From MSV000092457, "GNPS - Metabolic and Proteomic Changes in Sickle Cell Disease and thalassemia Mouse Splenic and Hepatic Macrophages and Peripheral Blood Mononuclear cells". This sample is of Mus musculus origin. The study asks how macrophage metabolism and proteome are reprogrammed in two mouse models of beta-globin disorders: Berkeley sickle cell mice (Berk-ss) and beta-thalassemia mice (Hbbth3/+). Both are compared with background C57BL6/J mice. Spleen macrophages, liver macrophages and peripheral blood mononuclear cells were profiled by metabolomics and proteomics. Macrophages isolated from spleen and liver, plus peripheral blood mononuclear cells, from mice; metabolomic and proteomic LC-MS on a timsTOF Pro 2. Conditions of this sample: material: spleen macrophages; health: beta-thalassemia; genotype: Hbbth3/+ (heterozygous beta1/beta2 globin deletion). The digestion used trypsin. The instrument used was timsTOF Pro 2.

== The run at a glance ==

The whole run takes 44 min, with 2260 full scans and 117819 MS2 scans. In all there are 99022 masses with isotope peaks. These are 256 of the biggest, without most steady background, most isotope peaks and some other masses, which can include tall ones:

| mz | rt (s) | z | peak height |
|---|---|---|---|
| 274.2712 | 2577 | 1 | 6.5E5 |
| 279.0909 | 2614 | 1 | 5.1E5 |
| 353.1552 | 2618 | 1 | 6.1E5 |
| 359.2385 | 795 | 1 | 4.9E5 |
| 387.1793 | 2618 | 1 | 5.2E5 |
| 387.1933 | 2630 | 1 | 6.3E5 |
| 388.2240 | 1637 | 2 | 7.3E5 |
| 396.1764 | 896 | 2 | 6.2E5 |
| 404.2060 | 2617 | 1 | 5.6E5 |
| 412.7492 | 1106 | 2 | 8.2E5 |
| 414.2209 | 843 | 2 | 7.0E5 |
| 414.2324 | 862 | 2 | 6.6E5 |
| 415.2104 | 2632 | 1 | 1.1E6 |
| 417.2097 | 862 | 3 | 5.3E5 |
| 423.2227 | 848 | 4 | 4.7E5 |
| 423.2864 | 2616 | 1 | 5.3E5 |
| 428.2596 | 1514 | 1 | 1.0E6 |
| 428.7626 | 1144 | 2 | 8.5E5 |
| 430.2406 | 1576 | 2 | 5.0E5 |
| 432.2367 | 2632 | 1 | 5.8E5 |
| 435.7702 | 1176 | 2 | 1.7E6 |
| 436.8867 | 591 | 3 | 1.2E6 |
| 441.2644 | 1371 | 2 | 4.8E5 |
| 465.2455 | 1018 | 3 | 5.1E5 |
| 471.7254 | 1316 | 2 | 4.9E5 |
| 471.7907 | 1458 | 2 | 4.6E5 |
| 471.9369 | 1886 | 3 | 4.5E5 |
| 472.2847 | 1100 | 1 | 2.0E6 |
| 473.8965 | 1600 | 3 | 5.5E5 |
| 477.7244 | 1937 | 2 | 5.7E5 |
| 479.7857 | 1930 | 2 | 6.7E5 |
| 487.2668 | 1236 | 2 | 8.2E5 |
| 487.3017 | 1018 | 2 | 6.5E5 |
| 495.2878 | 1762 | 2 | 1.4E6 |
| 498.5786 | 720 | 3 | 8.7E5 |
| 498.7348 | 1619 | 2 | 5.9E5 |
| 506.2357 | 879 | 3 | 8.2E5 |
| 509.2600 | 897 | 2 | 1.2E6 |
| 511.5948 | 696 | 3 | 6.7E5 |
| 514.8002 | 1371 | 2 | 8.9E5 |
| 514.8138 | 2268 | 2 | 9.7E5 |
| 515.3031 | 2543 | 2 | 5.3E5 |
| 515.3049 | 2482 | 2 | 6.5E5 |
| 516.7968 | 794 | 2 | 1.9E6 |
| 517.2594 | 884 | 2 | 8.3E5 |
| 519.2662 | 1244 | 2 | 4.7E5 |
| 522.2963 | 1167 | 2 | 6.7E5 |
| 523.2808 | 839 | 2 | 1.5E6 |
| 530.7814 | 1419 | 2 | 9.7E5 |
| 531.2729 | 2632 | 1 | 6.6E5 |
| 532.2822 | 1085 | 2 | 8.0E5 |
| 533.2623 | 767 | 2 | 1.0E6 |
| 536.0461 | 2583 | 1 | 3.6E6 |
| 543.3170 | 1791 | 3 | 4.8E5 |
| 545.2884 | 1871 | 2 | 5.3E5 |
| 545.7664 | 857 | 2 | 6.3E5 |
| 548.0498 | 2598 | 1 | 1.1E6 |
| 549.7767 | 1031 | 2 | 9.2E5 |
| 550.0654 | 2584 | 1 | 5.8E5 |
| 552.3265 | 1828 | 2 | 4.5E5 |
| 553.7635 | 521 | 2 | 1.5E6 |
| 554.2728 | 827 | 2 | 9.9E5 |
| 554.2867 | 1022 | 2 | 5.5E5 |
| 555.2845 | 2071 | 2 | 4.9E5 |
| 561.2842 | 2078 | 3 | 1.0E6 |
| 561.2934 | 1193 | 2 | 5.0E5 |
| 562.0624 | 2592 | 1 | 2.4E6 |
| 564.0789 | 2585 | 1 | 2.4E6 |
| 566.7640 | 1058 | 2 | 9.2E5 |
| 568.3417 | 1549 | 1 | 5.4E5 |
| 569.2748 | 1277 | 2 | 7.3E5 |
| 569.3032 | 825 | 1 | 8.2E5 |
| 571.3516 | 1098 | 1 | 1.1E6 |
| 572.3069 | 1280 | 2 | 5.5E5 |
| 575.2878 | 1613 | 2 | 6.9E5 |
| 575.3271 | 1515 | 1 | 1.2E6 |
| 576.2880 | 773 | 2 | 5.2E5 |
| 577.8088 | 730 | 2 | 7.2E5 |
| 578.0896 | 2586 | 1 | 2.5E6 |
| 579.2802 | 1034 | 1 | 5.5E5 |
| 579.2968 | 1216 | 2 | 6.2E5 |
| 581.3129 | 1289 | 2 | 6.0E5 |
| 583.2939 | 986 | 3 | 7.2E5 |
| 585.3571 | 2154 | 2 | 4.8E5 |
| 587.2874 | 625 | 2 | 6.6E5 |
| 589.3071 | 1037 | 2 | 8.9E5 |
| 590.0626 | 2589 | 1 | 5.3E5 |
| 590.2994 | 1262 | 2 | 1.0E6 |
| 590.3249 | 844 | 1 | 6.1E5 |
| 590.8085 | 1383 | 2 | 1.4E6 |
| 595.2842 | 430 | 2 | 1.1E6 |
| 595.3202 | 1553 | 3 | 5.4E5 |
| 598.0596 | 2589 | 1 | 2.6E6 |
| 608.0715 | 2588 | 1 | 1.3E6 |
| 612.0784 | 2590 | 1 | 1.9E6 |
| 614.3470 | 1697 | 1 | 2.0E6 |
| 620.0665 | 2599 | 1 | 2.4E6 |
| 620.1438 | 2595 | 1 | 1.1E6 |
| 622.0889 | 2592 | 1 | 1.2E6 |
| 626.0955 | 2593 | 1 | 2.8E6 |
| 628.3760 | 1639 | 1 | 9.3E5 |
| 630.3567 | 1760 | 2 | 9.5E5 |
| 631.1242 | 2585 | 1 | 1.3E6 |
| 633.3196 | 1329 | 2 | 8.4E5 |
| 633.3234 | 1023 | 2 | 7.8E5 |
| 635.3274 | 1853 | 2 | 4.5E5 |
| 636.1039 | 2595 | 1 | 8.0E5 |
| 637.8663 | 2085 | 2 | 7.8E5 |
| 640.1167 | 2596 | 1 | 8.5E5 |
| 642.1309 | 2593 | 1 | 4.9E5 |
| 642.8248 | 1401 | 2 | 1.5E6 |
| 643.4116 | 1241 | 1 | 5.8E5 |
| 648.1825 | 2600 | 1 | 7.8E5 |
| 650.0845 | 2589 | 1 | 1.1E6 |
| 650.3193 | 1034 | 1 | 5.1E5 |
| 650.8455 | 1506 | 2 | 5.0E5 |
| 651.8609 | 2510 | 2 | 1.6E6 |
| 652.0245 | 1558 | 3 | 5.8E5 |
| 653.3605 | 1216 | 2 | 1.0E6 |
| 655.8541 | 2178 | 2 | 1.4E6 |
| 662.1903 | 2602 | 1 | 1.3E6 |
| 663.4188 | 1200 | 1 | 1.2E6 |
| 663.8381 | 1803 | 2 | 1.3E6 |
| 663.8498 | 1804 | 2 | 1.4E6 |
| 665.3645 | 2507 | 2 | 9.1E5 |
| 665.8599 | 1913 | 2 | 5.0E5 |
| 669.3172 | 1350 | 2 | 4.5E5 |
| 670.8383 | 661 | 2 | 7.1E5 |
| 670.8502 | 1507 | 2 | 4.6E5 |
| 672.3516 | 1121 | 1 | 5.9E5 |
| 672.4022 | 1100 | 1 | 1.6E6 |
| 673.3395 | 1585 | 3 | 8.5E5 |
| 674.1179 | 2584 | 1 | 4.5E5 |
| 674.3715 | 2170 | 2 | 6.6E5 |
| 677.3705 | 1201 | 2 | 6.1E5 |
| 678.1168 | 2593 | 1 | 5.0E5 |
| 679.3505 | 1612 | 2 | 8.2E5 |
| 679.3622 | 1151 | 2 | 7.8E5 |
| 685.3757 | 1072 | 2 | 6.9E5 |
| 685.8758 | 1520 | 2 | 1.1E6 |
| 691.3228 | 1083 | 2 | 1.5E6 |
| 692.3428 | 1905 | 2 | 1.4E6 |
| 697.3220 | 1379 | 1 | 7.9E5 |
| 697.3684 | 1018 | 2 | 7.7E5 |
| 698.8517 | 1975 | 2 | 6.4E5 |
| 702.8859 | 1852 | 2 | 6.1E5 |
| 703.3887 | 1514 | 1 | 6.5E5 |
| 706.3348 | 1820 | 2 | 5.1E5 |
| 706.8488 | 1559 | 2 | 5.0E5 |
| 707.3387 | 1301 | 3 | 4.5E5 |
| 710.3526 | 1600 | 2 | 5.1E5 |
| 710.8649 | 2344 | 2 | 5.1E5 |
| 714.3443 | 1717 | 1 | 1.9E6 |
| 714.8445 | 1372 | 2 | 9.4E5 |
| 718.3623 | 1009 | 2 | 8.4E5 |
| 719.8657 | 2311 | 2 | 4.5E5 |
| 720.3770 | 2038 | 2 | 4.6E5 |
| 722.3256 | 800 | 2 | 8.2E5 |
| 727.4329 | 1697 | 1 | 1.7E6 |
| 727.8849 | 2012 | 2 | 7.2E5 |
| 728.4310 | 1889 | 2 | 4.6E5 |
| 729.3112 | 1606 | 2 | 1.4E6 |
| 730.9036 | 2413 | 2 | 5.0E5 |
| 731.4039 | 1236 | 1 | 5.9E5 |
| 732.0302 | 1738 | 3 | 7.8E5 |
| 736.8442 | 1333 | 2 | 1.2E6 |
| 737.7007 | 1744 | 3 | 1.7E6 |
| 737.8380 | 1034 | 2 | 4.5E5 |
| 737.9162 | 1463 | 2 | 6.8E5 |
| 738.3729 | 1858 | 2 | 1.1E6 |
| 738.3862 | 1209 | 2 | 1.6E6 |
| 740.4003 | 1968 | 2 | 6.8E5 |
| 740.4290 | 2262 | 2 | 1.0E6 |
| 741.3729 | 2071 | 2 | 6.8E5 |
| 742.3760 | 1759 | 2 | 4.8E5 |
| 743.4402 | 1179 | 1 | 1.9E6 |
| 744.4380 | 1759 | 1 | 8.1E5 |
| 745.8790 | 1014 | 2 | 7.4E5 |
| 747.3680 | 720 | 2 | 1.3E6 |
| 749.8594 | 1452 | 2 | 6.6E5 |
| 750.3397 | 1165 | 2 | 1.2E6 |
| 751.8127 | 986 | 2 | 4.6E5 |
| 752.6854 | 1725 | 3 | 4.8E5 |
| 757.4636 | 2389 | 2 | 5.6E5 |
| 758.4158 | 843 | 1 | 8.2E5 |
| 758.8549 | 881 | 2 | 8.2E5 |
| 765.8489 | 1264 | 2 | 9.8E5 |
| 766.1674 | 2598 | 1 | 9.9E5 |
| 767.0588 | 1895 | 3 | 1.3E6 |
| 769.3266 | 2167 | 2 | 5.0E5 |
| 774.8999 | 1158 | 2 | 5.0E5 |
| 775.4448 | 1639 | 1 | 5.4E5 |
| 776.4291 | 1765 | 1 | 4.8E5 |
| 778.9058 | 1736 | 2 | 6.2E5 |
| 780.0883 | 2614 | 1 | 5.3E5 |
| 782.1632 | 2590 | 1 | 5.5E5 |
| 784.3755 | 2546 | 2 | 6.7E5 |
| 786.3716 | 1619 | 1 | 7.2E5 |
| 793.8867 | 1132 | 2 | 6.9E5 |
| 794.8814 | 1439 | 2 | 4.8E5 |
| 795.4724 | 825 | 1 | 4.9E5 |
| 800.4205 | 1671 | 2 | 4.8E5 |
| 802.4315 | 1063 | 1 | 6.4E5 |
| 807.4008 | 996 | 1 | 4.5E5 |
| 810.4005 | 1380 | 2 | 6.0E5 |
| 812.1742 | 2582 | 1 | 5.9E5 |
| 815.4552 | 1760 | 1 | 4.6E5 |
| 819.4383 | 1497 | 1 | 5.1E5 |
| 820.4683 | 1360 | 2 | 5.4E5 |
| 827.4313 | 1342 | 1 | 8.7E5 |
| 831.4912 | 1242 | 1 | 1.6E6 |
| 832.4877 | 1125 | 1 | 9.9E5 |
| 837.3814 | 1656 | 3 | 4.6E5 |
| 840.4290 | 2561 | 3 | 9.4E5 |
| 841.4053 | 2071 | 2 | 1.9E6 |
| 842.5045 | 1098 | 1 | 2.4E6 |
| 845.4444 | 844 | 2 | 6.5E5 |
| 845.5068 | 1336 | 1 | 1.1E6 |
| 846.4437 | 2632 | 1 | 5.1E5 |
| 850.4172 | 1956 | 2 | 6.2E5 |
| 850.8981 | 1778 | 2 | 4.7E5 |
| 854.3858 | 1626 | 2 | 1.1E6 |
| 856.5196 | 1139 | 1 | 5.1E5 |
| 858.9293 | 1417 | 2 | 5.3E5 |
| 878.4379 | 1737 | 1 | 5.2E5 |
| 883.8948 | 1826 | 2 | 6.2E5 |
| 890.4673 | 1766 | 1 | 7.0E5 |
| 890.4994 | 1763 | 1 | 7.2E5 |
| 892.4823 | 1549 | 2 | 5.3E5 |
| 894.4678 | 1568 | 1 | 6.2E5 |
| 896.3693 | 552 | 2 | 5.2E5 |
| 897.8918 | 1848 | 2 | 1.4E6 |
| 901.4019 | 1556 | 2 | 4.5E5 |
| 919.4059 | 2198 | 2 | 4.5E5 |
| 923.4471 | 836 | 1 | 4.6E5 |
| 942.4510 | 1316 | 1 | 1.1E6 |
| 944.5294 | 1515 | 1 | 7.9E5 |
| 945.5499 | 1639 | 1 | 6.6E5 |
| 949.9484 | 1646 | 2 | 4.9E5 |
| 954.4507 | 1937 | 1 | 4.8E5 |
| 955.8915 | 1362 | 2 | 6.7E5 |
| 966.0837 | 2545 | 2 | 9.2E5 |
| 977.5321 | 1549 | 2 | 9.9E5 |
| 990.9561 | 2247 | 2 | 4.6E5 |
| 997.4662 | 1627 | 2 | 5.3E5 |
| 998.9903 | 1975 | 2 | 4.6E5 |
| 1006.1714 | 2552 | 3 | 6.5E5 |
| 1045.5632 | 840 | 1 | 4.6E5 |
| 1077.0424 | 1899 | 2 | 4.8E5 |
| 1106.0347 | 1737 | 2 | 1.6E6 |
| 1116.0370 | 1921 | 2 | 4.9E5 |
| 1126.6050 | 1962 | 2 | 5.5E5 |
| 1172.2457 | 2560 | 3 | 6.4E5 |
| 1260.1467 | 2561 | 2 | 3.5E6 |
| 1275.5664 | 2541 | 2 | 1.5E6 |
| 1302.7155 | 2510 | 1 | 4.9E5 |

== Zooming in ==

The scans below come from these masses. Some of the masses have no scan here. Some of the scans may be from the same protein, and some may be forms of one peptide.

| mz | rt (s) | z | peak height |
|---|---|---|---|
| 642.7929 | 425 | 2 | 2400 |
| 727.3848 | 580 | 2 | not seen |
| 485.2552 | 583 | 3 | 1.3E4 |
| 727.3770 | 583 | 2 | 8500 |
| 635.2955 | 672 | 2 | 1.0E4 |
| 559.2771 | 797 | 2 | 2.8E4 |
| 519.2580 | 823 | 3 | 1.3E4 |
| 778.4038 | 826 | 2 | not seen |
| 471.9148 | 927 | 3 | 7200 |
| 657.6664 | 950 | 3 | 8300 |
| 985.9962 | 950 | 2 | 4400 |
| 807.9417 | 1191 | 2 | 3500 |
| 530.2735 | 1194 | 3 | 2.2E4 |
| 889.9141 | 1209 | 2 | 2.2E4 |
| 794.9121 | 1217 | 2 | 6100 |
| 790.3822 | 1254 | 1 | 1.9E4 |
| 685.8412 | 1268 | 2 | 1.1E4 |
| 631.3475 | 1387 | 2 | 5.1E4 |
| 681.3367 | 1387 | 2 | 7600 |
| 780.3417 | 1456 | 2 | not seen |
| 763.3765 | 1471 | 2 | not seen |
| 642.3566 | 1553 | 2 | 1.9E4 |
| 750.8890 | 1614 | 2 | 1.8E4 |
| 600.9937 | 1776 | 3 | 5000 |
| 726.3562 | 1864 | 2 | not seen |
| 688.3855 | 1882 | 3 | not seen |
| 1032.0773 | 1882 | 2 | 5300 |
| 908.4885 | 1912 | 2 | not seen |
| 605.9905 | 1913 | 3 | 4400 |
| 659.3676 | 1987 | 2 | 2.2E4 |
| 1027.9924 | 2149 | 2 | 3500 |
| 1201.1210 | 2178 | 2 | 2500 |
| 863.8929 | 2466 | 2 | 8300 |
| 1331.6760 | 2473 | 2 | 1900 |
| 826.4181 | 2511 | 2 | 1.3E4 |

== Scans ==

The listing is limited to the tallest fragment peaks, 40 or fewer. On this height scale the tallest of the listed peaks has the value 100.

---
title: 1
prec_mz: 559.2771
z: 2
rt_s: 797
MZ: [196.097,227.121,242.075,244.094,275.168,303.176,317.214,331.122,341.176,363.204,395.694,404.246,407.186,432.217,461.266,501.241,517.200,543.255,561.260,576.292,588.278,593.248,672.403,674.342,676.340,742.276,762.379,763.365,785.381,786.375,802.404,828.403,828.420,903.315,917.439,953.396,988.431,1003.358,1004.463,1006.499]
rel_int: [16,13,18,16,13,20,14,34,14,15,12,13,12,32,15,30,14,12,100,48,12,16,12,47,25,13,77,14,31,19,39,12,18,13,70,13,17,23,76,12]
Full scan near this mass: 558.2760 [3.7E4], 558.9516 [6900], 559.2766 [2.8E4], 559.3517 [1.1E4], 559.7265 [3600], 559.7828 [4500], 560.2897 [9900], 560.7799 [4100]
Best match: LSDQLEEQR
Match confidence: 99%
Protein: Nesprin-1 (Syne1, Q6ZWR6)
Peak assignments:
303.176  y2
432.217  y3
561.260  y4
674.342  y5
802.404  y6
917.439  y7
1004.463  y8
543.255  y4-H2O
785.381  y6-NH3
331.122  internal SDQ

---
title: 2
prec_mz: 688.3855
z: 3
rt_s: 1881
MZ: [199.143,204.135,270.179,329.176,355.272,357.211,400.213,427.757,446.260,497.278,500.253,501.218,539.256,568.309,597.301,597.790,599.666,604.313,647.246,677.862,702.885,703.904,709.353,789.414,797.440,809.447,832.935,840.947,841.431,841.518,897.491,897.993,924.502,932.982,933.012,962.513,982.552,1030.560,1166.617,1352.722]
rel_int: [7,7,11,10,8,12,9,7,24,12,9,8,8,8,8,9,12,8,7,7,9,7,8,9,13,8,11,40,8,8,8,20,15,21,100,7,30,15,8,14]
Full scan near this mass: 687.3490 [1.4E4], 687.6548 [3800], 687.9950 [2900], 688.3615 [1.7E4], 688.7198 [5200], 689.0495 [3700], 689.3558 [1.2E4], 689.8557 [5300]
Best match: VVALSQLSVHNENLLLEGK
Match confidence: 99%
Protein: Nesprin-1 (Syne1, Q6ZWR6)
Peak assignments:
204.135  y2
446.260  y4
1166.617  y10
1352.722  y12
797.440  y14++
840.947  y15++
897.491  y16++
933.012  y17++
982.552  y18++
199.143  b2
270.179  b3
809.447  b15++
924.502  y17-NH3++

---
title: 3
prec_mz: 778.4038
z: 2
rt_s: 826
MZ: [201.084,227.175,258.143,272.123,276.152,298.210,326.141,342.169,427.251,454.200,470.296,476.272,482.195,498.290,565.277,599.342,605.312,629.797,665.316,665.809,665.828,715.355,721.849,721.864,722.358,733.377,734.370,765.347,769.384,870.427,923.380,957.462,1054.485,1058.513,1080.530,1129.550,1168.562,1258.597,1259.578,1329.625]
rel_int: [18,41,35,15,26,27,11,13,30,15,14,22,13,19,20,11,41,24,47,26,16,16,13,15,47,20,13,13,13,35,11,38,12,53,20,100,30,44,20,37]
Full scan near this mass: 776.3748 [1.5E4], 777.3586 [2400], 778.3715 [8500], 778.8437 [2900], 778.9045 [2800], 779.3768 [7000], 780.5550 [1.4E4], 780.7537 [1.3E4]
Best match: LLAEATSHQESIEK
Match confidence: 99%
Protein: Nesprin-1 (Syne1, Q6ZWR6)
Peak assignments:
276.152  y2
476.272  y4
605.312  y5
733.377  y6
870.427  y7
957.462  y8
1058.513  y9
1129.550  y10
565.277  y10++
1258.597  y11
629.797  y11++
1329.625  y12
665.316  y12++
721.864  y13++
227.175  b2
298.210  b3
427.251  b4
498.290  b5
599.342  b6
1080.530  b10
258.143  y2-H2O
715.355  y6-H2O
470.296  a5
769.384  parent-H2O++
272.123  internal AEA
482.195  internal SHQE

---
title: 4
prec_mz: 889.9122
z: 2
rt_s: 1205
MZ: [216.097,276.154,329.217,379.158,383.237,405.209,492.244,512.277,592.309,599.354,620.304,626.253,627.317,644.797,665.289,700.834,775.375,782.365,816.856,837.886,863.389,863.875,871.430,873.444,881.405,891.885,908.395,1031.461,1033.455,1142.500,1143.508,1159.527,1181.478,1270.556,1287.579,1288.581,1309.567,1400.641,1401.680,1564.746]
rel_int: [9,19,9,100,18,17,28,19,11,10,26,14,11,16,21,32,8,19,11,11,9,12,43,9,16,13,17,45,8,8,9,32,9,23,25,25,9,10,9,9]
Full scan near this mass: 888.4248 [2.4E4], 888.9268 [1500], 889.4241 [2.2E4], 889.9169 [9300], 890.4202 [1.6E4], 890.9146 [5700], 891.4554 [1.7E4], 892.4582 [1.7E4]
Best match: AITALQDQC[Carbamidomethyl]LNM[Oxidation]QEK
Match confidence: 90%
Protein: Nesprin-1 (Syne1, Q6ZWR6)
Peak assignments:
276.154  y2
665.289  y5
1181.478  y9
1309.567  y10
881.405  parent-NH3++

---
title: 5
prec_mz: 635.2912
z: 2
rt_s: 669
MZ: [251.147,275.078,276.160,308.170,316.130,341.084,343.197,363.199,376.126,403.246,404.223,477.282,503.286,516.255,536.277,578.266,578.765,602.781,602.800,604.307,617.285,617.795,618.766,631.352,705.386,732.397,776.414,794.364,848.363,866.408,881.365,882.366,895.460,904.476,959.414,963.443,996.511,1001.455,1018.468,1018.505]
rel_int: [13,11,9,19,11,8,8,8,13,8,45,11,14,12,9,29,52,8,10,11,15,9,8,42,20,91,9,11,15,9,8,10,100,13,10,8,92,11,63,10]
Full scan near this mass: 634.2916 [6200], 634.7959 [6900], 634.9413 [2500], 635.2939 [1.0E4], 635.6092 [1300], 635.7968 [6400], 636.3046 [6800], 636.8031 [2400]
Best match: M[Oxidation]GC[Carbamidomethyl]QATQLTSR selected as M+1
Match confidence: 75%
Next best: something else (prob. 25%)
Protein: Nesprin-1 (Syne1, Q6ZWR6), if the peptide is right
Peak assignments:
363.199  y3
705.386  y6
776.414  y7
904.476  y8

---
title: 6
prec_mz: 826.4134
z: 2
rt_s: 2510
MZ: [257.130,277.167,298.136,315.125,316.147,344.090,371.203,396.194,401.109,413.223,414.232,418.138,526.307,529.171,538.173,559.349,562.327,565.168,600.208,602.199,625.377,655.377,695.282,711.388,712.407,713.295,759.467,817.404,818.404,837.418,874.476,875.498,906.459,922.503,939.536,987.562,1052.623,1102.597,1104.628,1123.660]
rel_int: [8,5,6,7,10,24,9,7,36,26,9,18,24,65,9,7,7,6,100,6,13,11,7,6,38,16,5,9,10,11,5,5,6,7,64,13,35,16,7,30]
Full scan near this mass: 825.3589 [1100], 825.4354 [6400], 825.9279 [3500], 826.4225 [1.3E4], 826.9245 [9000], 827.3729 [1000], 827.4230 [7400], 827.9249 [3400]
Best match: C[Pyro-carbamidomethyl]AEGQALLNSVLHTR
Match confidence: 70%
Next best: something else (prob. 30%)
Protein: Nesprin-1 (Syne1, Q6ZWR6), if the peptide is right
Peak assignments:
413.223  y3
526.307  y4
625.377  y5
712.407  y6
939.536  y8
1052.623  y9
1123.660  y10
562.327  y10++
344.090  b3
401.109  b4
529.171  b5
600.208  b6
713.295  b7
396.194  y3-NH3
922.503  y8-NH3
695.282  b7-H2O
817.404  parent-H2O++
414.232  internal LNSV

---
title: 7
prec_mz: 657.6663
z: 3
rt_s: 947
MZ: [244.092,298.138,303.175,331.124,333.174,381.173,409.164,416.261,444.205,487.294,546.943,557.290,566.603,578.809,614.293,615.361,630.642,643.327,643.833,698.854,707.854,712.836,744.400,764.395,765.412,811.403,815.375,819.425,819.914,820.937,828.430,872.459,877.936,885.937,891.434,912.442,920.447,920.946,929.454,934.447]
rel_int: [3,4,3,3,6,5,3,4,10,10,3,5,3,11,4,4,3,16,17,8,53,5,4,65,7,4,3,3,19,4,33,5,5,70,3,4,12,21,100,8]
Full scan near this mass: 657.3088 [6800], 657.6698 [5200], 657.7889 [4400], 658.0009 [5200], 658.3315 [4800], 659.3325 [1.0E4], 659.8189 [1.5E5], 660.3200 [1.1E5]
Best match: LSDQLEEQRQEQALQR
Match confidence: 99%
Protein: Nesprin-1 (Syne1, Q6ZWR6)
Peak assignments:
303.175  y2
416.261  y3
487.294  y4
615.361  y5
744.400  y6
872.459  y7
578.809  y9++
643.327  y10++
707.854  y11++
764.395  y12++
828.430  y13++
885.937  y14++
929.454  y15++
444.205  b4
557.290  b5
815.375  b7
614.293  b10++
698.854  y11-H2O++
819.425  y13-H2O++
819.914  y13-NH3++
920.447  y15-H2O++
920.946  y15-NH3++
298.138  b3-H2O
244.092  internal DQ
331.124  internal SDQ
643.833  y10++ M+1

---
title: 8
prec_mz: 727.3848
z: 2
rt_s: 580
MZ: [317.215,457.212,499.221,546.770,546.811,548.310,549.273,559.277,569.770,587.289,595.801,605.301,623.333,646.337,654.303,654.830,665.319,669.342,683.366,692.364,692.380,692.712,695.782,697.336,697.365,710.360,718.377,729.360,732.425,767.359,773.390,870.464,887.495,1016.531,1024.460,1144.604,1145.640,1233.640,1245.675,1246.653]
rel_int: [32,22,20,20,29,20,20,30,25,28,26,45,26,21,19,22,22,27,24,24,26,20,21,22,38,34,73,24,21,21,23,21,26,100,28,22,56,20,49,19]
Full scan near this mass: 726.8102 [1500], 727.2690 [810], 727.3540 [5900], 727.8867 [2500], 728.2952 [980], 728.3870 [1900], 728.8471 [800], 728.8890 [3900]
Best match: AHTKEEAEQLAVK
Match confidence: 99%
Protein: Nesprin-1 (Syne1, Q6ZWR6)
Peak assignments:
317.215  y3
887.495  y8
1016.531  y9
1144.604  y10
1245.675  y11
623.333  y11++
767.359  b7
1024.460  b9
870.464  y8-NH3
683.366  y12-NH3++
549.273  b5-H2O
595.801  b11-H2O++
718.377  parent-H2O++

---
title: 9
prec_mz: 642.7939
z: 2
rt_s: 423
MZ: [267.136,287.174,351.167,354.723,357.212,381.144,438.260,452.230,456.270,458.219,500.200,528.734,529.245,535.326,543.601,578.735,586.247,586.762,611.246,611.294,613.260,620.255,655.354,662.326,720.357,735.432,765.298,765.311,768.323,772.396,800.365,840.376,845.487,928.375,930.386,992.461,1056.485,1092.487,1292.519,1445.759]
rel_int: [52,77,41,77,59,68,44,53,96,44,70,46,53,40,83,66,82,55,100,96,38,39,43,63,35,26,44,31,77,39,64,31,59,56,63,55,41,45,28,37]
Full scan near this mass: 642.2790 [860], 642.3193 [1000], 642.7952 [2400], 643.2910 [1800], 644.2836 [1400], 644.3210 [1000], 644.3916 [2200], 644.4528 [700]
Best match: IDKVDESM[Oxidation]M[Oxidation]GK
Match confidence: 90%
Protein: Nesprin-1 (Syne1, Q6ZWR6)
Peak assignments:
351.167  y3
928.375  y8
1056.485  y9
528.734  y9++
586.247  y10++
357.212  b3
992.461  y9-CH4SO

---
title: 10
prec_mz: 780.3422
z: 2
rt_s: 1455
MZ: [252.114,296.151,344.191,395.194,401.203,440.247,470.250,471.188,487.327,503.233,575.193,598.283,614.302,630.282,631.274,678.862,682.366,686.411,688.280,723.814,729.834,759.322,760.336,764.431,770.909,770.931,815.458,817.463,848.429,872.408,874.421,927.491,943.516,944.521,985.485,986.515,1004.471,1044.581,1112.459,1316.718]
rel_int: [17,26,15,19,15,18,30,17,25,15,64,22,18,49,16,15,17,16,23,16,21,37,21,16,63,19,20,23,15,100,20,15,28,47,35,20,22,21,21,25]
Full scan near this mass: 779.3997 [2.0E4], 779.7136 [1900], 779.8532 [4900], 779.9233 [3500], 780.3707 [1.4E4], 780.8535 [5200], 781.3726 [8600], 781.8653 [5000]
Best match: NSDEEILEC[Carbamidomethyl]WHK
Match confidence: 90%
Protein: Nesprin-1 (Syne1, Q6ZWR6)
Peak assignments:
470.250  y3
630.282  y4
759.322  y5
872.408  y6
985.485  y7
575.193  b5
688.280  b6

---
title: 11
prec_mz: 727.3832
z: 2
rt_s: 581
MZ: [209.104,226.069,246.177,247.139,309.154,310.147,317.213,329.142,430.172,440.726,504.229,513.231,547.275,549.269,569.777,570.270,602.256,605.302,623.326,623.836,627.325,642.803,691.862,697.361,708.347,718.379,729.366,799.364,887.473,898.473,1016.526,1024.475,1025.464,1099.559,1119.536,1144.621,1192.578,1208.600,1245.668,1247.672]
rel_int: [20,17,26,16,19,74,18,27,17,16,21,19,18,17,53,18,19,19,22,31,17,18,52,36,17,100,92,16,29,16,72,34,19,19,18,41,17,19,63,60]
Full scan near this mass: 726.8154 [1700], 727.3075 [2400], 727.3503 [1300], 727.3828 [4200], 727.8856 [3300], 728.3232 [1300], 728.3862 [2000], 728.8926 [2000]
Same precursor as scan 8 and at about the same time. Recurring here: that scan's b9, y3, y9, y10, y11 and y11++.
Best match: AHTKEEAEQLAVK
Match confidence: 99%
Protein: Nesprin-1 (Syne1, Q6ZWR6)
Peak assignments:
246.177  y2
317.213  y3
887.473  y8
1016.526  y9
1144.621  y10
1245.668  y11
623.326  y11++
691.862  y12++
209.104  b2
310.147  b3
1024.475  b9
1208.600  b11
549.269  b5-H2O
504.229  b9-NH3++
1119.536  b10-H2O
718.379  parent-H2O++
329.142  internal AEQ

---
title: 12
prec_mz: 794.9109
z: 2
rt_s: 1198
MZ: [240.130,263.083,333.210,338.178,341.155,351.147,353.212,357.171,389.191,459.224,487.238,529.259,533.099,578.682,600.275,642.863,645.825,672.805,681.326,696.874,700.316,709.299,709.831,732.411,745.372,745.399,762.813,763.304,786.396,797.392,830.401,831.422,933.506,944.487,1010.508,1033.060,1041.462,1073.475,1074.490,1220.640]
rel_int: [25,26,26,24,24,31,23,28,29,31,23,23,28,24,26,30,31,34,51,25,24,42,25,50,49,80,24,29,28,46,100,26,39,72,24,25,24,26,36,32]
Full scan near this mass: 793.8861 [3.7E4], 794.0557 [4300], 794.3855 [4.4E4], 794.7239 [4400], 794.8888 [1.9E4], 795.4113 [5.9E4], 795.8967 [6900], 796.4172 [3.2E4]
Best match: VKWESLHQEFSAK
Match confidence: 60%
Next best: something else (prob. 40%)
Protein: Nesprin-1 (Syne1, Q6ZWR6), if the peptide is right
Peak assignments:
681.326  y11++
745.372  y12++
672.805  y11-NH3++
786.396  parent-NH3++

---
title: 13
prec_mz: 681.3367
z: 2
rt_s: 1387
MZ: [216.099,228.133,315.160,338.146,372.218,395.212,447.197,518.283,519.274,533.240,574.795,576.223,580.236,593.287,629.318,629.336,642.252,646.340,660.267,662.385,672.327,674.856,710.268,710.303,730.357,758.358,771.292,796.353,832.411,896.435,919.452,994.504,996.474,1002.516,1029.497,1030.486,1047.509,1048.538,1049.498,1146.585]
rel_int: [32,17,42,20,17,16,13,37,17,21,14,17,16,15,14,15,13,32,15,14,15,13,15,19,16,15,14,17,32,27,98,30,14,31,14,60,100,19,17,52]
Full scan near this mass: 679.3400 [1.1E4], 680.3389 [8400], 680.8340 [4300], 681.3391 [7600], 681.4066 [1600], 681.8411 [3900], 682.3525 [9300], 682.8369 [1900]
Best match: SQVQSWQEELK
Match confidence: 99%
Protein: Nesprin-1 (Syne1, Q6ZWR6)
Peak assignments:
518.283  y4
646.340  y5
832.411  y6
919.452  y7
1047.509  y8
1146.585  y9
216.099  b2
315.160  b3
372.218  y3-NH3
629.318  y5-NH3
1029.497  y8-H2O
1030.486  y8-NH3
672.327  parent-H2O++
228.133  internal QV

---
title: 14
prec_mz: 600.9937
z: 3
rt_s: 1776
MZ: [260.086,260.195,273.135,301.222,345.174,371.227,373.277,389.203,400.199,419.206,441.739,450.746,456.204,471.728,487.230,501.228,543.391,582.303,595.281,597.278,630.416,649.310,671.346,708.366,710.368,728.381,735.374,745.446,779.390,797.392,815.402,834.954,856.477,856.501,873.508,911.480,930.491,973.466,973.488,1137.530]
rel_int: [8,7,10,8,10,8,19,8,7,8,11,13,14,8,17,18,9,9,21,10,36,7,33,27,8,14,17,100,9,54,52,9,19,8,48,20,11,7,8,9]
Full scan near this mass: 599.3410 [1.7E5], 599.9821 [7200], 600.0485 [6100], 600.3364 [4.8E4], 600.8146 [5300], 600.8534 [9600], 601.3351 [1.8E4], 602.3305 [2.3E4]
Best match: VYHSLAGSLQDSGILLK
Match confidence: 99%
Protein: Nesprin-1 (Syne1, Q6ZWR6)
Peak assignments:
260.195  y2
373.277  y3
543.391  y5
630.416  y6
745.446  y7
873.508  y8
400.199  b3
487.230  b4
671.346  b6
728.381  b7
815.402  b8
856.477  y8-NH3
582.303  b5-H2O
710.368  b7-H2O
797.392  b8-H2O
649.310  b13-H2O++
260.086  internal DSG
371.227  internal SGIL

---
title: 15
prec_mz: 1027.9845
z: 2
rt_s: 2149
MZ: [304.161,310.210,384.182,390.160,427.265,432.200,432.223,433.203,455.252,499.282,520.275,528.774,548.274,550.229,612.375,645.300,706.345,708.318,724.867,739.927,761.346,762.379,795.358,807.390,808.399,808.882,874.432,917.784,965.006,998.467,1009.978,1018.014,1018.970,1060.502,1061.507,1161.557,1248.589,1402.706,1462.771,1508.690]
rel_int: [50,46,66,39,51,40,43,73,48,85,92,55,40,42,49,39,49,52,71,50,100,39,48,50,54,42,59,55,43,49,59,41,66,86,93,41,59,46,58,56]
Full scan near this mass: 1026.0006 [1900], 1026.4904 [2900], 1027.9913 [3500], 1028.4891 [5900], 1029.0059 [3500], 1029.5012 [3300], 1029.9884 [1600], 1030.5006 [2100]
Best match: LYDGVSATSTWLNDVEER
Match confidence: 99%
Protein: Nesprin-1 (Syne1, Q6ZWR6)
Peak assignments:
304.161  y2
433.203  y3
761.346  y6
874.432  y7
1060.502  y8
1161.557  y9
1248.589  y10
548.274  b5
706.345  b7
807.390  b8
520.275  a5
1018.970  parent-H2O++
1061.507  y8 M+1

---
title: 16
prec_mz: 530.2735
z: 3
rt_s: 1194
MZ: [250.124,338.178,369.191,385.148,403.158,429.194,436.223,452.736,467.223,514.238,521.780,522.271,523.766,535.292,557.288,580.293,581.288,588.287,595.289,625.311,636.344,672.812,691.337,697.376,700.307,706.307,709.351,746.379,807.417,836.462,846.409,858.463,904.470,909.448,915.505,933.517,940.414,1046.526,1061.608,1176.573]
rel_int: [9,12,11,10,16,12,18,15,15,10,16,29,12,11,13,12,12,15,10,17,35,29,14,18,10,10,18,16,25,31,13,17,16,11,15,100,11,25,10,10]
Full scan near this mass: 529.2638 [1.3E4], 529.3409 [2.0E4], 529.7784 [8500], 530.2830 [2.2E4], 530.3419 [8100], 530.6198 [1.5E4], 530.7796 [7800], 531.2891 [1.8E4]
Best match: VKWESLHQEFSAK
Match confidence: 90%
Protein: Nesprin-1 (Syne1, Q6ZWR6)
Peak assignments:
581.288  y5
709.351  y6
846.409  y7
1046.526  y9
523.766  y9++
588.287  y10++
691.337  y6-H2O
672.812  y11-NH3++

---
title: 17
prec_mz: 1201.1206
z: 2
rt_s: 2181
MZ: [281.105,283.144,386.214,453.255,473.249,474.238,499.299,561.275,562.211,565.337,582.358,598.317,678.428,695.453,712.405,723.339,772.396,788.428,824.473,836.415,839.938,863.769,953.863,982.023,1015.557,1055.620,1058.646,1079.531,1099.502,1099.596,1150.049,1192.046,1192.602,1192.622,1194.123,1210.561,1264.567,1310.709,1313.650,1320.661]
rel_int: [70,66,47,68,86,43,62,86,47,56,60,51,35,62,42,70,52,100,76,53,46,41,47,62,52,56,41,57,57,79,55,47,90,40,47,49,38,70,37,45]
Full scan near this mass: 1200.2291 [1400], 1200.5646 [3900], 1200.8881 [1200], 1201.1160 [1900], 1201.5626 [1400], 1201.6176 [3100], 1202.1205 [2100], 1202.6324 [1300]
Best match: LLQNILEQEQEQVLYSSPNR
Match confidence: 90%
Protein: Nesprin-1 (Syne1, Q6ZWR6)
Peak assignments:
386.214  y3
473.249  y4
723.339  y6
836.415  y7
1192.602  y10
1320.661  y11
582.358  b5
695.453  b6
824.473  b7
1079.531  y18-NH3++
565.337  b5-NH3
678.428  b6-NH3
1192.622  b10-NH3

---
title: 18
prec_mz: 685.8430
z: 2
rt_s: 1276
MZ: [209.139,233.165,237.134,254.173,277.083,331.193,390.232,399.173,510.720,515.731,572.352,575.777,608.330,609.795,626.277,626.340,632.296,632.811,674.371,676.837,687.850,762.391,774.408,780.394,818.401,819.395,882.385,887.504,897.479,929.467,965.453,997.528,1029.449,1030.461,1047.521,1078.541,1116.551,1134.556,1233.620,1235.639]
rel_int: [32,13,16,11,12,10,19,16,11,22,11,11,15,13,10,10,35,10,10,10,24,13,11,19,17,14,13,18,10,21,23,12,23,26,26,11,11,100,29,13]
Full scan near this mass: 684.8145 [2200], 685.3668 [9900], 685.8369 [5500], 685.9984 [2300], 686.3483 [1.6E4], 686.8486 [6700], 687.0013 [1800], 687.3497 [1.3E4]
Best match: HVSC[Carbamidomethyl]LSDLVGQR
Match confidence: 99%
Protein: Nesprin-1 (Syne1, Q6ZWR6)
Peak assignments:
572.352  y5
774.408  y7
1047.521  y9
1134.556  y10
1233.620  y11
237.134  b2
1116.551  y10-H2O
209.139  a2
676.837  parent-H2O++

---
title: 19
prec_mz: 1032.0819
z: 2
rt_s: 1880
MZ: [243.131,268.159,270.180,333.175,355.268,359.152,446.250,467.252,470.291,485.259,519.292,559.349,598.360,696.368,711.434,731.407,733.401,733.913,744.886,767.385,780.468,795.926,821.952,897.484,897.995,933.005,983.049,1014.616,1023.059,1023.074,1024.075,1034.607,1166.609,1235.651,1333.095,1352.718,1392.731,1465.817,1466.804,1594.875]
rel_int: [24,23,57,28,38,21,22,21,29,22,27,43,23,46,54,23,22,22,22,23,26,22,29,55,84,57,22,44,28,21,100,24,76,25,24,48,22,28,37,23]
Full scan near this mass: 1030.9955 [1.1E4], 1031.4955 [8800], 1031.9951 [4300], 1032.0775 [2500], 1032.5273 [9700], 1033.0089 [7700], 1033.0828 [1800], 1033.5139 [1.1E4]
Same neutral mass as scan 2, in a different charge state and at about the same time. The peaks in common include scan 2's b3, y10, y12, y16++ and y17++.
Best match: VVALSQLSVHNENLLLEGK
Match confidence: 99%
Protein: Nesprin-1 (Syne1, Q6ZWR6)
Peak assignments:
333.175  y3
559.349  y5
1166.609  y10
1352.718  y12
1465.817  y13
733.401  y13++
897.484  y16++
933.005  y17++
270.180  b3
470.291  b5
598.360  b6
711.434  b7
1034.607  b10
696.368  b13++
780.468  b8-H2O
1023.074  parent-H2O++
243.131  internal LE

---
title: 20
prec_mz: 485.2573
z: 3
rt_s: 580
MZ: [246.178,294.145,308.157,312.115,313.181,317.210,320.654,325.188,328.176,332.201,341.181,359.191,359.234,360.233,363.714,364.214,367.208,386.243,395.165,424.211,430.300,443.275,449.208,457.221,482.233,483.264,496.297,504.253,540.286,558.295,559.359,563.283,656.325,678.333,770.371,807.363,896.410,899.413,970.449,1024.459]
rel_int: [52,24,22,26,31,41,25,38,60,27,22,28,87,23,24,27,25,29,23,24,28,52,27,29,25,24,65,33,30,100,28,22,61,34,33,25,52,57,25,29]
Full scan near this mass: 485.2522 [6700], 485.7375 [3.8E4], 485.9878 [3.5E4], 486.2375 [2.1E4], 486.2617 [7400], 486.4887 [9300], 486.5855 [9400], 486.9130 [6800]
Best match: AHTKEEAEQLAVK
Match confidence: 90%
Protein: Nesprin-1 (Syne1, Q6ZWR6)
Peak assignments:
246.178  y2
430.300  y4
896.410  b8
1024.459  b9
678.333  b6-H2O
Looks chimeric with: DGTRKPVTDAENC[Carbamidomethyl]HLAR/4 at m/z 485.74, with y4 496.297, y5 656.325, y6 770.371, y7 899.413, y8 970.449

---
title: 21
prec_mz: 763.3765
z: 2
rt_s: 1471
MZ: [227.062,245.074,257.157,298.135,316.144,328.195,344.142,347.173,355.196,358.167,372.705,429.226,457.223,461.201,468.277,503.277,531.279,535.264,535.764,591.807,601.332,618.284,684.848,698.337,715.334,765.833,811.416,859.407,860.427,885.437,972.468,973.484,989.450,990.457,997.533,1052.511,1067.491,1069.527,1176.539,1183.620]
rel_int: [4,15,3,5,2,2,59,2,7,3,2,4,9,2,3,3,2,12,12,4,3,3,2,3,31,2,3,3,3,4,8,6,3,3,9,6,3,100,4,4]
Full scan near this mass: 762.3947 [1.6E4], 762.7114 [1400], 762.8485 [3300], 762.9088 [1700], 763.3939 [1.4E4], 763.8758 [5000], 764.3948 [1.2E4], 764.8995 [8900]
Best match: EDVIPSGLPQAEDR
Match confidence: 99%
Protein: Nesprin-1 (Syne1, Q6ZWR6)
Peak assignments:
618.284  y5
715.334  y6
885.437  y8
972.468  y9
1069.527  y10
535.264  y10++
591.807  y11++
245.074  b2
344.142  b3
457.223  b4
698.337  b7
811.416  b8
1052.511  y10-NH3
227.062  b2-H2O
355.196  internal IPSG
535.764  y10++ M+1

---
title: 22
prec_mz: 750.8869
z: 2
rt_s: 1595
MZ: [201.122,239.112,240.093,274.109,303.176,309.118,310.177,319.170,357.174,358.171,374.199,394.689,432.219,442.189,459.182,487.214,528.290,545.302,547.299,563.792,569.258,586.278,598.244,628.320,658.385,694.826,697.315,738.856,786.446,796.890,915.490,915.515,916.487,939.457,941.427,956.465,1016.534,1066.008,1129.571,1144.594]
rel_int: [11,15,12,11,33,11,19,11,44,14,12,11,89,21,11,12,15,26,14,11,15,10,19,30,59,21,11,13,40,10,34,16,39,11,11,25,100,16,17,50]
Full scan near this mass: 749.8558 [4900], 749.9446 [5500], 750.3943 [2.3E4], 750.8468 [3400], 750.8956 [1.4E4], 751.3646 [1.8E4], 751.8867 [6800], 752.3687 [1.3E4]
Best match: DIQQTEQLIEQR
Match confidence: 99%
Protein: Nesprin-1 (Syne1, Q6ZWR6)
Peak assignments:
303.176  y2
432.219  y3
545.302  y4
658.385  y5
786.446  y6
915.490  y7
1016.534  y8
1144.594  y9
357.174  b3
586.278  b5
956.465  b8
563.792  y9-H2O++
628.320  y10-NH3++
569.258  b5-NH3
697.315  b6-H2O
201.122  a2
358.171  internal QQT
487.214  internal QQTE
916.487  y7 M+1

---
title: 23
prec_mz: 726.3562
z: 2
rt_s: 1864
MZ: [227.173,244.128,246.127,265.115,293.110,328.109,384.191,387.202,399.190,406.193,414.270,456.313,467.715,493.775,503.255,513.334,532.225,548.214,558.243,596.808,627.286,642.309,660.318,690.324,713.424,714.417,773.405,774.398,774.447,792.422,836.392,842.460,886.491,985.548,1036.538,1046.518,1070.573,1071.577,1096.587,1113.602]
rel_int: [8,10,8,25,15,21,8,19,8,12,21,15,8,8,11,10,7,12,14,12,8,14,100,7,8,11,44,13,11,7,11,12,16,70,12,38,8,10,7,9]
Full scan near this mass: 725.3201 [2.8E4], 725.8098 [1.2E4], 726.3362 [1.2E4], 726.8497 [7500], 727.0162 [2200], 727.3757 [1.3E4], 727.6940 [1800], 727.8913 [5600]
Best match: EYIC[Carbamidomethyl]LLPDDVSK
Match confidence: 90%
Protein: Nesprin-1 (Syne1, Q6ZWR6)
Peak assignments:
660.318  y6
773.405  y7
387.202  y7++
886.491  y8
1046.518  y9
293.110  b2
406.193  b3
642.309  y6-H2O
548.214  b4-H2O
774.398  b6-H2O
265.115  a2
227.173  internal LL

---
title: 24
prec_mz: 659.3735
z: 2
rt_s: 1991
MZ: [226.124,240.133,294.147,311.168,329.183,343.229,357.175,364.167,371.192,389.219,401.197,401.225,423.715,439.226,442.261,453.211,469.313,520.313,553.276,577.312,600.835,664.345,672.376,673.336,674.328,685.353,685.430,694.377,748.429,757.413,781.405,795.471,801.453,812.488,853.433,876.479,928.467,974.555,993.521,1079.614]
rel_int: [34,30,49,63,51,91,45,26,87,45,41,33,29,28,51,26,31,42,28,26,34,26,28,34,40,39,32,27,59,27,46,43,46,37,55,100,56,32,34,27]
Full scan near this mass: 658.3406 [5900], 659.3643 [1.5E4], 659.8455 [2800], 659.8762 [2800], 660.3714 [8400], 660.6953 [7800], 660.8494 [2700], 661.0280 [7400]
Best match: LSQIQDILLM[Oxidation]K
Match confidence: 99%
Protein: Nesprin-1 (Syne1, Q6ZWR6)
Peak assignments:
294.147  y2
520.313  y4
748.429  y6
876.479  y7
329.183  b3
442.261  b4
685.353  b6
389.219  y3-H2O
812.488  y7-CH4SO
311.168  b3-H2O
781.405  b7-NH3
357.175  internal IQD

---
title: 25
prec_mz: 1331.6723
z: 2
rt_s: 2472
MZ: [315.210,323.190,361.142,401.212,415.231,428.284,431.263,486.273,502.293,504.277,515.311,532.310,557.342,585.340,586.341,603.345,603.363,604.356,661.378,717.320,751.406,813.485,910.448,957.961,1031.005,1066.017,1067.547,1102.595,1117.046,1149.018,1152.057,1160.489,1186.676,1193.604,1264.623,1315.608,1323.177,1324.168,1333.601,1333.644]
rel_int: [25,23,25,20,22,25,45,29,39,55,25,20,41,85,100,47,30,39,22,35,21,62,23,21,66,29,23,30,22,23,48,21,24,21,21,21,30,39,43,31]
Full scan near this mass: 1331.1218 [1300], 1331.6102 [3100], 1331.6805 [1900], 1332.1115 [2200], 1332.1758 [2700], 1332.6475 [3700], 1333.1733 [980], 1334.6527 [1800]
Best match: LFVATAPLPEETEAC[Carbamidomethyl]LFNQEALAK
Match confidence: 90%
Protein: Nesprin-1 (Syne1, Q6ZWR6)
Peak assignments:
1193.604  y10
1264.623  y11
1066.017  y19++
1152.057  y21++
431.263  b4
532.310  b5
603.345  b6
813.485  b8
585.340  b6-H2O

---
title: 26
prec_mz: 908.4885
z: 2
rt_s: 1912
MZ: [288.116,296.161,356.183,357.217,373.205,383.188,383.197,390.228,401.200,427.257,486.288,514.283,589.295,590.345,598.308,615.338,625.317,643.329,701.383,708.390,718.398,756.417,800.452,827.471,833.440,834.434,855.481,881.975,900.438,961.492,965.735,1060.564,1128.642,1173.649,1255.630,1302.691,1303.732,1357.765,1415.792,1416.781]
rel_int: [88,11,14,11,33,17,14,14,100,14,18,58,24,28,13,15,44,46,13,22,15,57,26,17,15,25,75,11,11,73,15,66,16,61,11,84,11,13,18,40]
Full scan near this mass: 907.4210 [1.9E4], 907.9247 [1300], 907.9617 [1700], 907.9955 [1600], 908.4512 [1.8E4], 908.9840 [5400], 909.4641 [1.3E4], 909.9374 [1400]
Best match: SEALLELVQDQSLKDK
Match confidence: 99%
Protein: Nesprin-1 (Syne1, Q6ZWR6)
Peak assignments:
390.228  y3
590.345  y5
718.398  y6
833.440  y7
961.492  y8
1060.564  y9
1173.649  y10
1302.691  y11
1415.792  y12
708.390  y12++
800.452  y14++
288.116  b3
401.200  b4
514.283  b5
643.329  b6
756.417  b7
855.481  b8
373.205  y3-NH3
486.288  y4-NH3
701.383  y6-NH3
383.188  b4-H2O
625.317  b6-H2O
615.338  a6
427.257  internal EALL

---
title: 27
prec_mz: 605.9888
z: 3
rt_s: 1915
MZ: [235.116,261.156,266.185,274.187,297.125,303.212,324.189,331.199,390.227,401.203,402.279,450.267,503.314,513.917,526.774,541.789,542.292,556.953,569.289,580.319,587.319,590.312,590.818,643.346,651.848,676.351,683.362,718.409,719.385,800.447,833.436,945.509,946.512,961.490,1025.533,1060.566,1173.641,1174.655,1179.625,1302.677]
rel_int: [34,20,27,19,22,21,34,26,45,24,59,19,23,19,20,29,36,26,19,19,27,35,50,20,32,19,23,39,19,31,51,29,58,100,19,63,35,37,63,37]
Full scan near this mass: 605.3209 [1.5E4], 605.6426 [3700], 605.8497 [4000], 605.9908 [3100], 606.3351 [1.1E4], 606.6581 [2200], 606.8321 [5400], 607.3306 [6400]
The same neutral mass as scan 26, in a different charge state and at about the same time. Recurring here: scan 26's y3, y6, y7, y8, y9, y10, y11 and y14++.
Best match: SEALLELVQDQSLKDK
Match confidence: 99%
Protein: Nesprin-1 (Syne1, Q6ZWR6)
Peak assignments:
390.227  y3
503.314  y4
718.409  y6
833.436  y7
961.490  y8
1060.566  y9
1173.641  y10
587.319  y10++
1302.677  y11
651.848  y11++
800.447  y14++
401.203  b4
643.346  y11-NH3++

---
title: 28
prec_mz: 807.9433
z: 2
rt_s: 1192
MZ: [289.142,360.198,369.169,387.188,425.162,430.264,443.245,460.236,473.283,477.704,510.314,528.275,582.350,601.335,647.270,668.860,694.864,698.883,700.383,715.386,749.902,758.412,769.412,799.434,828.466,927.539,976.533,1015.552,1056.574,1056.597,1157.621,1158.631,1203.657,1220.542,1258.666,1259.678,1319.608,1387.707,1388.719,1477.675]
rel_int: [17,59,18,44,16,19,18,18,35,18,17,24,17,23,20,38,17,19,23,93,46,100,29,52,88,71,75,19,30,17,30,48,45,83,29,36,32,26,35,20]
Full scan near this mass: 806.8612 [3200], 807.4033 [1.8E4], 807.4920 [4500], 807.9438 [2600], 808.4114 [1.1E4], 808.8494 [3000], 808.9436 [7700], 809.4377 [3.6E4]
Best match: VKETTEVINQLQGR
Match confidence: 99%
Protein: Nesprin-1 (Syne1, Q6ZWR6)
Peak assignments:
360.198  y3
473.283  y4
601.335  y5
715.386  y6
828.466  y7
927.539  y8
1056.574  y9
1157.621  y10
1258.666  y11
1387.707  y12
758.412  y13++
749.902  y13-NH3++
769.412  b7-H2O
799.434  parent-NH3++
460.236  internal KETT
1259.678  y11 M+1
1388.719  y12 M+1

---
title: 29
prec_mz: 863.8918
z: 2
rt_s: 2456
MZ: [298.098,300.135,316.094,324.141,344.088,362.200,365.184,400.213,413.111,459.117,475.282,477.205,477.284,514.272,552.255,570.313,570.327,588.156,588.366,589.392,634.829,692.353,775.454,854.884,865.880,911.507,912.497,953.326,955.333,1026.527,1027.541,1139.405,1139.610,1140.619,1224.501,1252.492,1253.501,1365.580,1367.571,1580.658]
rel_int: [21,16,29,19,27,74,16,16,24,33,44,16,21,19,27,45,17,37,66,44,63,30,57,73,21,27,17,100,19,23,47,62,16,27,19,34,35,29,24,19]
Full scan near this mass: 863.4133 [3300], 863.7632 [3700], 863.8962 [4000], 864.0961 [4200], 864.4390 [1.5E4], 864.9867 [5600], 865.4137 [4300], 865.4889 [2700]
Best match: C[Pyro-carbamidomethyl]EADELDHWLLNTK
Match confidence: 70%
Next best: something else (prob. 30%)
Protein: Nesprin-1 (Syne1, Q6ZWR6), if the peptide is right
Peak assignments:
362.200  y3
475.282  y4
588.366  y5
911.507  y7
1026.527  y8
1139.610  y9
570.313  y9++
634.829  y10++
692.353  y11++
344.088  b3
459.117  b4
588.156  b5
953.326  b8
1139.405  b9
1252.492  b10
1365.580  b11
1580.658  b13
316.094  a3
854.884  parent-H2O++
324.141  internal HW
552.255  internal LDHW
1253.501  b10 M+1

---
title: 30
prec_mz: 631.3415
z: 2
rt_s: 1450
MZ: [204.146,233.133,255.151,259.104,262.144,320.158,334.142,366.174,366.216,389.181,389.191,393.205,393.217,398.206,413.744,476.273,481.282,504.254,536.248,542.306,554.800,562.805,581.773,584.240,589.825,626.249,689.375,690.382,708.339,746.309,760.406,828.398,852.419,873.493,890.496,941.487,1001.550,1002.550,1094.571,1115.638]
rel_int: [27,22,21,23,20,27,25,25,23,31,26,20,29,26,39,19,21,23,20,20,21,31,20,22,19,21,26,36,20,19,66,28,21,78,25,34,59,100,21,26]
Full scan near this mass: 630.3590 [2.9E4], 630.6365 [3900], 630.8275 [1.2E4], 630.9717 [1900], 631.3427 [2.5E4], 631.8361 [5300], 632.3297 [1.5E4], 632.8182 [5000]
Best match: M[Oxidation]LQLATLYHR
Match confidence: 90%
Protein: Nesprin-1 (Syne1, Q6ZWR6)
Peak assignments:
689.375  y5
760.406  y6
873.493  y7
1001.550  y8
389.181  b3
233.133  a2

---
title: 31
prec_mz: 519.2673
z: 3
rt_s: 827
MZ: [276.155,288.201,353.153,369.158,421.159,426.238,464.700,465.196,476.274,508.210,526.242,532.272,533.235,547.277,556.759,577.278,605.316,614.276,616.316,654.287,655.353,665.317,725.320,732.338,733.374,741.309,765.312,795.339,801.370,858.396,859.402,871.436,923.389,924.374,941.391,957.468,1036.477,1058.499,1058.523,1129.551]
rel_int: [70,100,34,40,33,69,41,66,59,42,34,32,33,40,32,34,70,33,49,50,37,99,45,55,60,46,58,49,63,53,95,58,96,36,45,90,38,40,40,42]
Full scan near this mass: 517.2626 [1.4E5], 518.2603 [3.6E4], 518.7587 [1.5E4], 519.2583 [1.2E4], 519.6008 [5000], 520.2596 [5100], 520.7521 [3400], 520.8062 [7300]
Same neutral mass as scan 3, in a different charge state and at about the same time. Shared peaks include scan 3's y2, y4, y5, y6, y8, y9, y10 and y12++.
Best match: LLAEATSHQESIEK
Match confidence: 99%
Protein: Nesprin-1 (Syne1, Q6ZWR6)
Peak assignments:
276.155  y2
476.274  y4
605.316  y5
733.374  y6
957.468  y8
1058.523  y9
1129.551  y10
665.317  y12++
556.759  y10-NH3++

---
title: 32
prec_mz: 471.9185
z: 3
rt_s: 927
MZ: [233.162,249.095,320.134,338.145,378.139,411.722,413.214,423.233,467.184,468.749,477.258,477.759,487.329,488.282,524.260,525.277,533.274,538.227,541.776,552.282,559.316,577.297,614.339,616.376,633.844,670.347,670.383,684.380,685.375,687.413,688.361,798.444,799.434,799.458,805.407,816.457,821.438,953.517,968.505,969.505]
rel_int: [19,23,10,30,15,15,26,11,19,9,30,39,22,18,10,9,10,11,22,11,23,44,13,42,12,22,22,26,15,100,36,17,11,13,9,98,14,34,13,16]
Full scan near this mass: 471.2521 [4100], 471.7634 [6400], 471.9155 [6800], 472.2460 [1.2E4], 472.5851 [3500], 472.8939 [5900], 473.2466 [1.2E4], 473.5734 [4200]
Best match: FLAEHEAEALRK
Match confidence: 99%
Protein: Nesprin-1 (Syne1, Q6ZWR6)
Peak assignments:
487.329  y4
616.376  y5
687.413  y6
816.457  y7
953.517  y8
477.258  y8++
541.776  y9++
577.297  y10++
633.844  y11++
670.383  y6-NH3
798.444  y7-H2O
799.434  y7-NH3
468.749  y8-NH3++
533.274  y9-NH3++
233.162  a2
320.134  internal AEH-H2O
338.145  internal AEH
467.184  internal AEHE

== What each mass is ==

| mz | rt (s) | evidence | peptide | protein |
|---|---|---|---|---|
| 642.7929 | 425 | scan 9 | IDKVDESM[Oxidation]M[Oxidation]GK | Syne1 |
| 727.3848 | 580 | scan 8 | AHTKEEAEQLAVK | Syne1 |
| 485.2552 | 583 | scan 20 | AHTKEEAEQLAVK | Syne1 |
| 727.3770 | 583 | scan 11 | AHTKEEAEQLAVK | Syne1 |
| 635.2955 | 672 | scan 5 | M[Oxidation]GC[Carbamidomethyl]QATQLTSR selected as M+1 (uncertain) | Syne1, if the peptide is right |
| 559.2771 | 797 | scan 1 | LSDQLEEQR | Syne1 |
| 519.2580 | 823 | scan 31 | LLAEATSHQESIEK | Syne1 |
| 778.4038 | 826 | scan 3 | LLAEATSHQESIEK | Syne1 |
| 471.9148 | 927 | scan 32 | FLAEHEAEALRK | Syne1 |
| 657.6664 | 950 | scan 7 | LSDQLEEQRQEQALQR | Syne1 |
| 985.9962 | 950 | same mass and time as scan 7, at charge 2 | LSDQLEEQRQEQALQR | Syne1 |
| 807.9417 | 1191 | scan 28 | VKETTEVINQLQGR | Syne1 |
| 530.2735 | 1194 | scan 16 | VKWESLHQEFSAK | Syne1 |
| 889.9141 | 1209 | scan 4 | AITALQDQC[Carbamidomethyl]LNM[Oxidation]QEK | Syne1 |
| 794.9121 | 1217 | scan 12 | VKWESLHQEFSAK (uncertain) | Syne1, if the peptide is right |
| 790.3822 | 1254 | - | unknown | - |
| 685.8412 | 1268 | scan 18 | HVSC[Carbamidomethyl]LSDLVGQR | Syne1 |
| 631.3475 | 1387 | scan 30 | M[Oxidation]LQLATLYHR | Syne1 |
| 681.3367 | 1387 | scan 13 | SQVQSWQEELK | Syne1 |
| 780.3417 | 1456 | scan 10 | NSDEEILEC[Carbamidomethyl]WHK | Syne1 |
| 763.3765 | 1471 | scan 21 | EDVIPSGLPQAEDR | Syne1 |
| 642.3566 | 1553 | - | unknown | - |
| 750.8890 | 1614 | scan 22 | DIQQTEQLIEQR | Syne1 |
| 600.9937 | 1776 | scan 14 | VYHSLAGSLQDSGILLK | Syne1 |
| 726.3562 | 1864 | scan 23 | EYIC[Carbamidomethyl]LLPDDVSK | Syne1 |
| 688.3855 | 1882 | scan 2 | VVALSQLSVHNENLLLEGK | Syne1 |
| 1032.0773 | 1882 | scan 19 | VVALSQLSVHNENLLLEGK | Syne1 |
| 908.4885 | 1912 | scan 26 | SEALLELVQDQSLKDK | Syne1 |
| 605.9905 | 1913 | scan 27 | SEALLELVQDQSLKDK | Syne1 |
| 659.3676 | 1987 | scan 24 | LSQIQDILLM[Oxidation]K | Syne1 |
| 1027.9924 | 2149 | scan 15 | LYDGVSATSTWLNDVEER | Syne1 |
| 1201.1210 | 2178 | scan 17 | LLQNILEQEQEQVLYSSPNR | Syne1 |
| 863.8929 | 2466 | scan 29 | C[Pyro-carbamidomethyl]EADELDHWLLNTK (uncertain) | Syne1, if the peptide is right |
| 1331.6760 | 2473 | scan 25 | LFVATAPLPEETEAC[Carbamidomethyl]LFNQEALAK | Syne1 |
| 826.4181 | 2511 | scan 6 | C[Pyro-carbamidomethyl]AEGQALLNSVLHTR (uncertain) | Syne1, if the peptide is right |

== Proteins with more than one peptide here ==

- Scans 1, 2, 3, 4, 7, 8, 9, 10, 11, 13, 14, 15, 16, 17, 18, 19, 20, 21, 22, 23, 24, 25, 26, 27, 28, 30, 31 and 32: 23 peptides of Nesprin-1 (Syne1, Q6ZWR6). These scans cover residues 2662-2672, 2988-2999, 3555-3568, 3733-3743, 3775-3786, 3878-3893, 4108-4119, 4431-4442, 4478-4489, 4750-4759, 4815-4831, 4854-4864, 5218-5231, 5294-5308, 5361-5374, 6081-6096, 6146-6177, 6300-6312, 6315-6334 and 6386-6427 of its 8799 residues. Scans 5, 6, 12 and 29 may belong here too.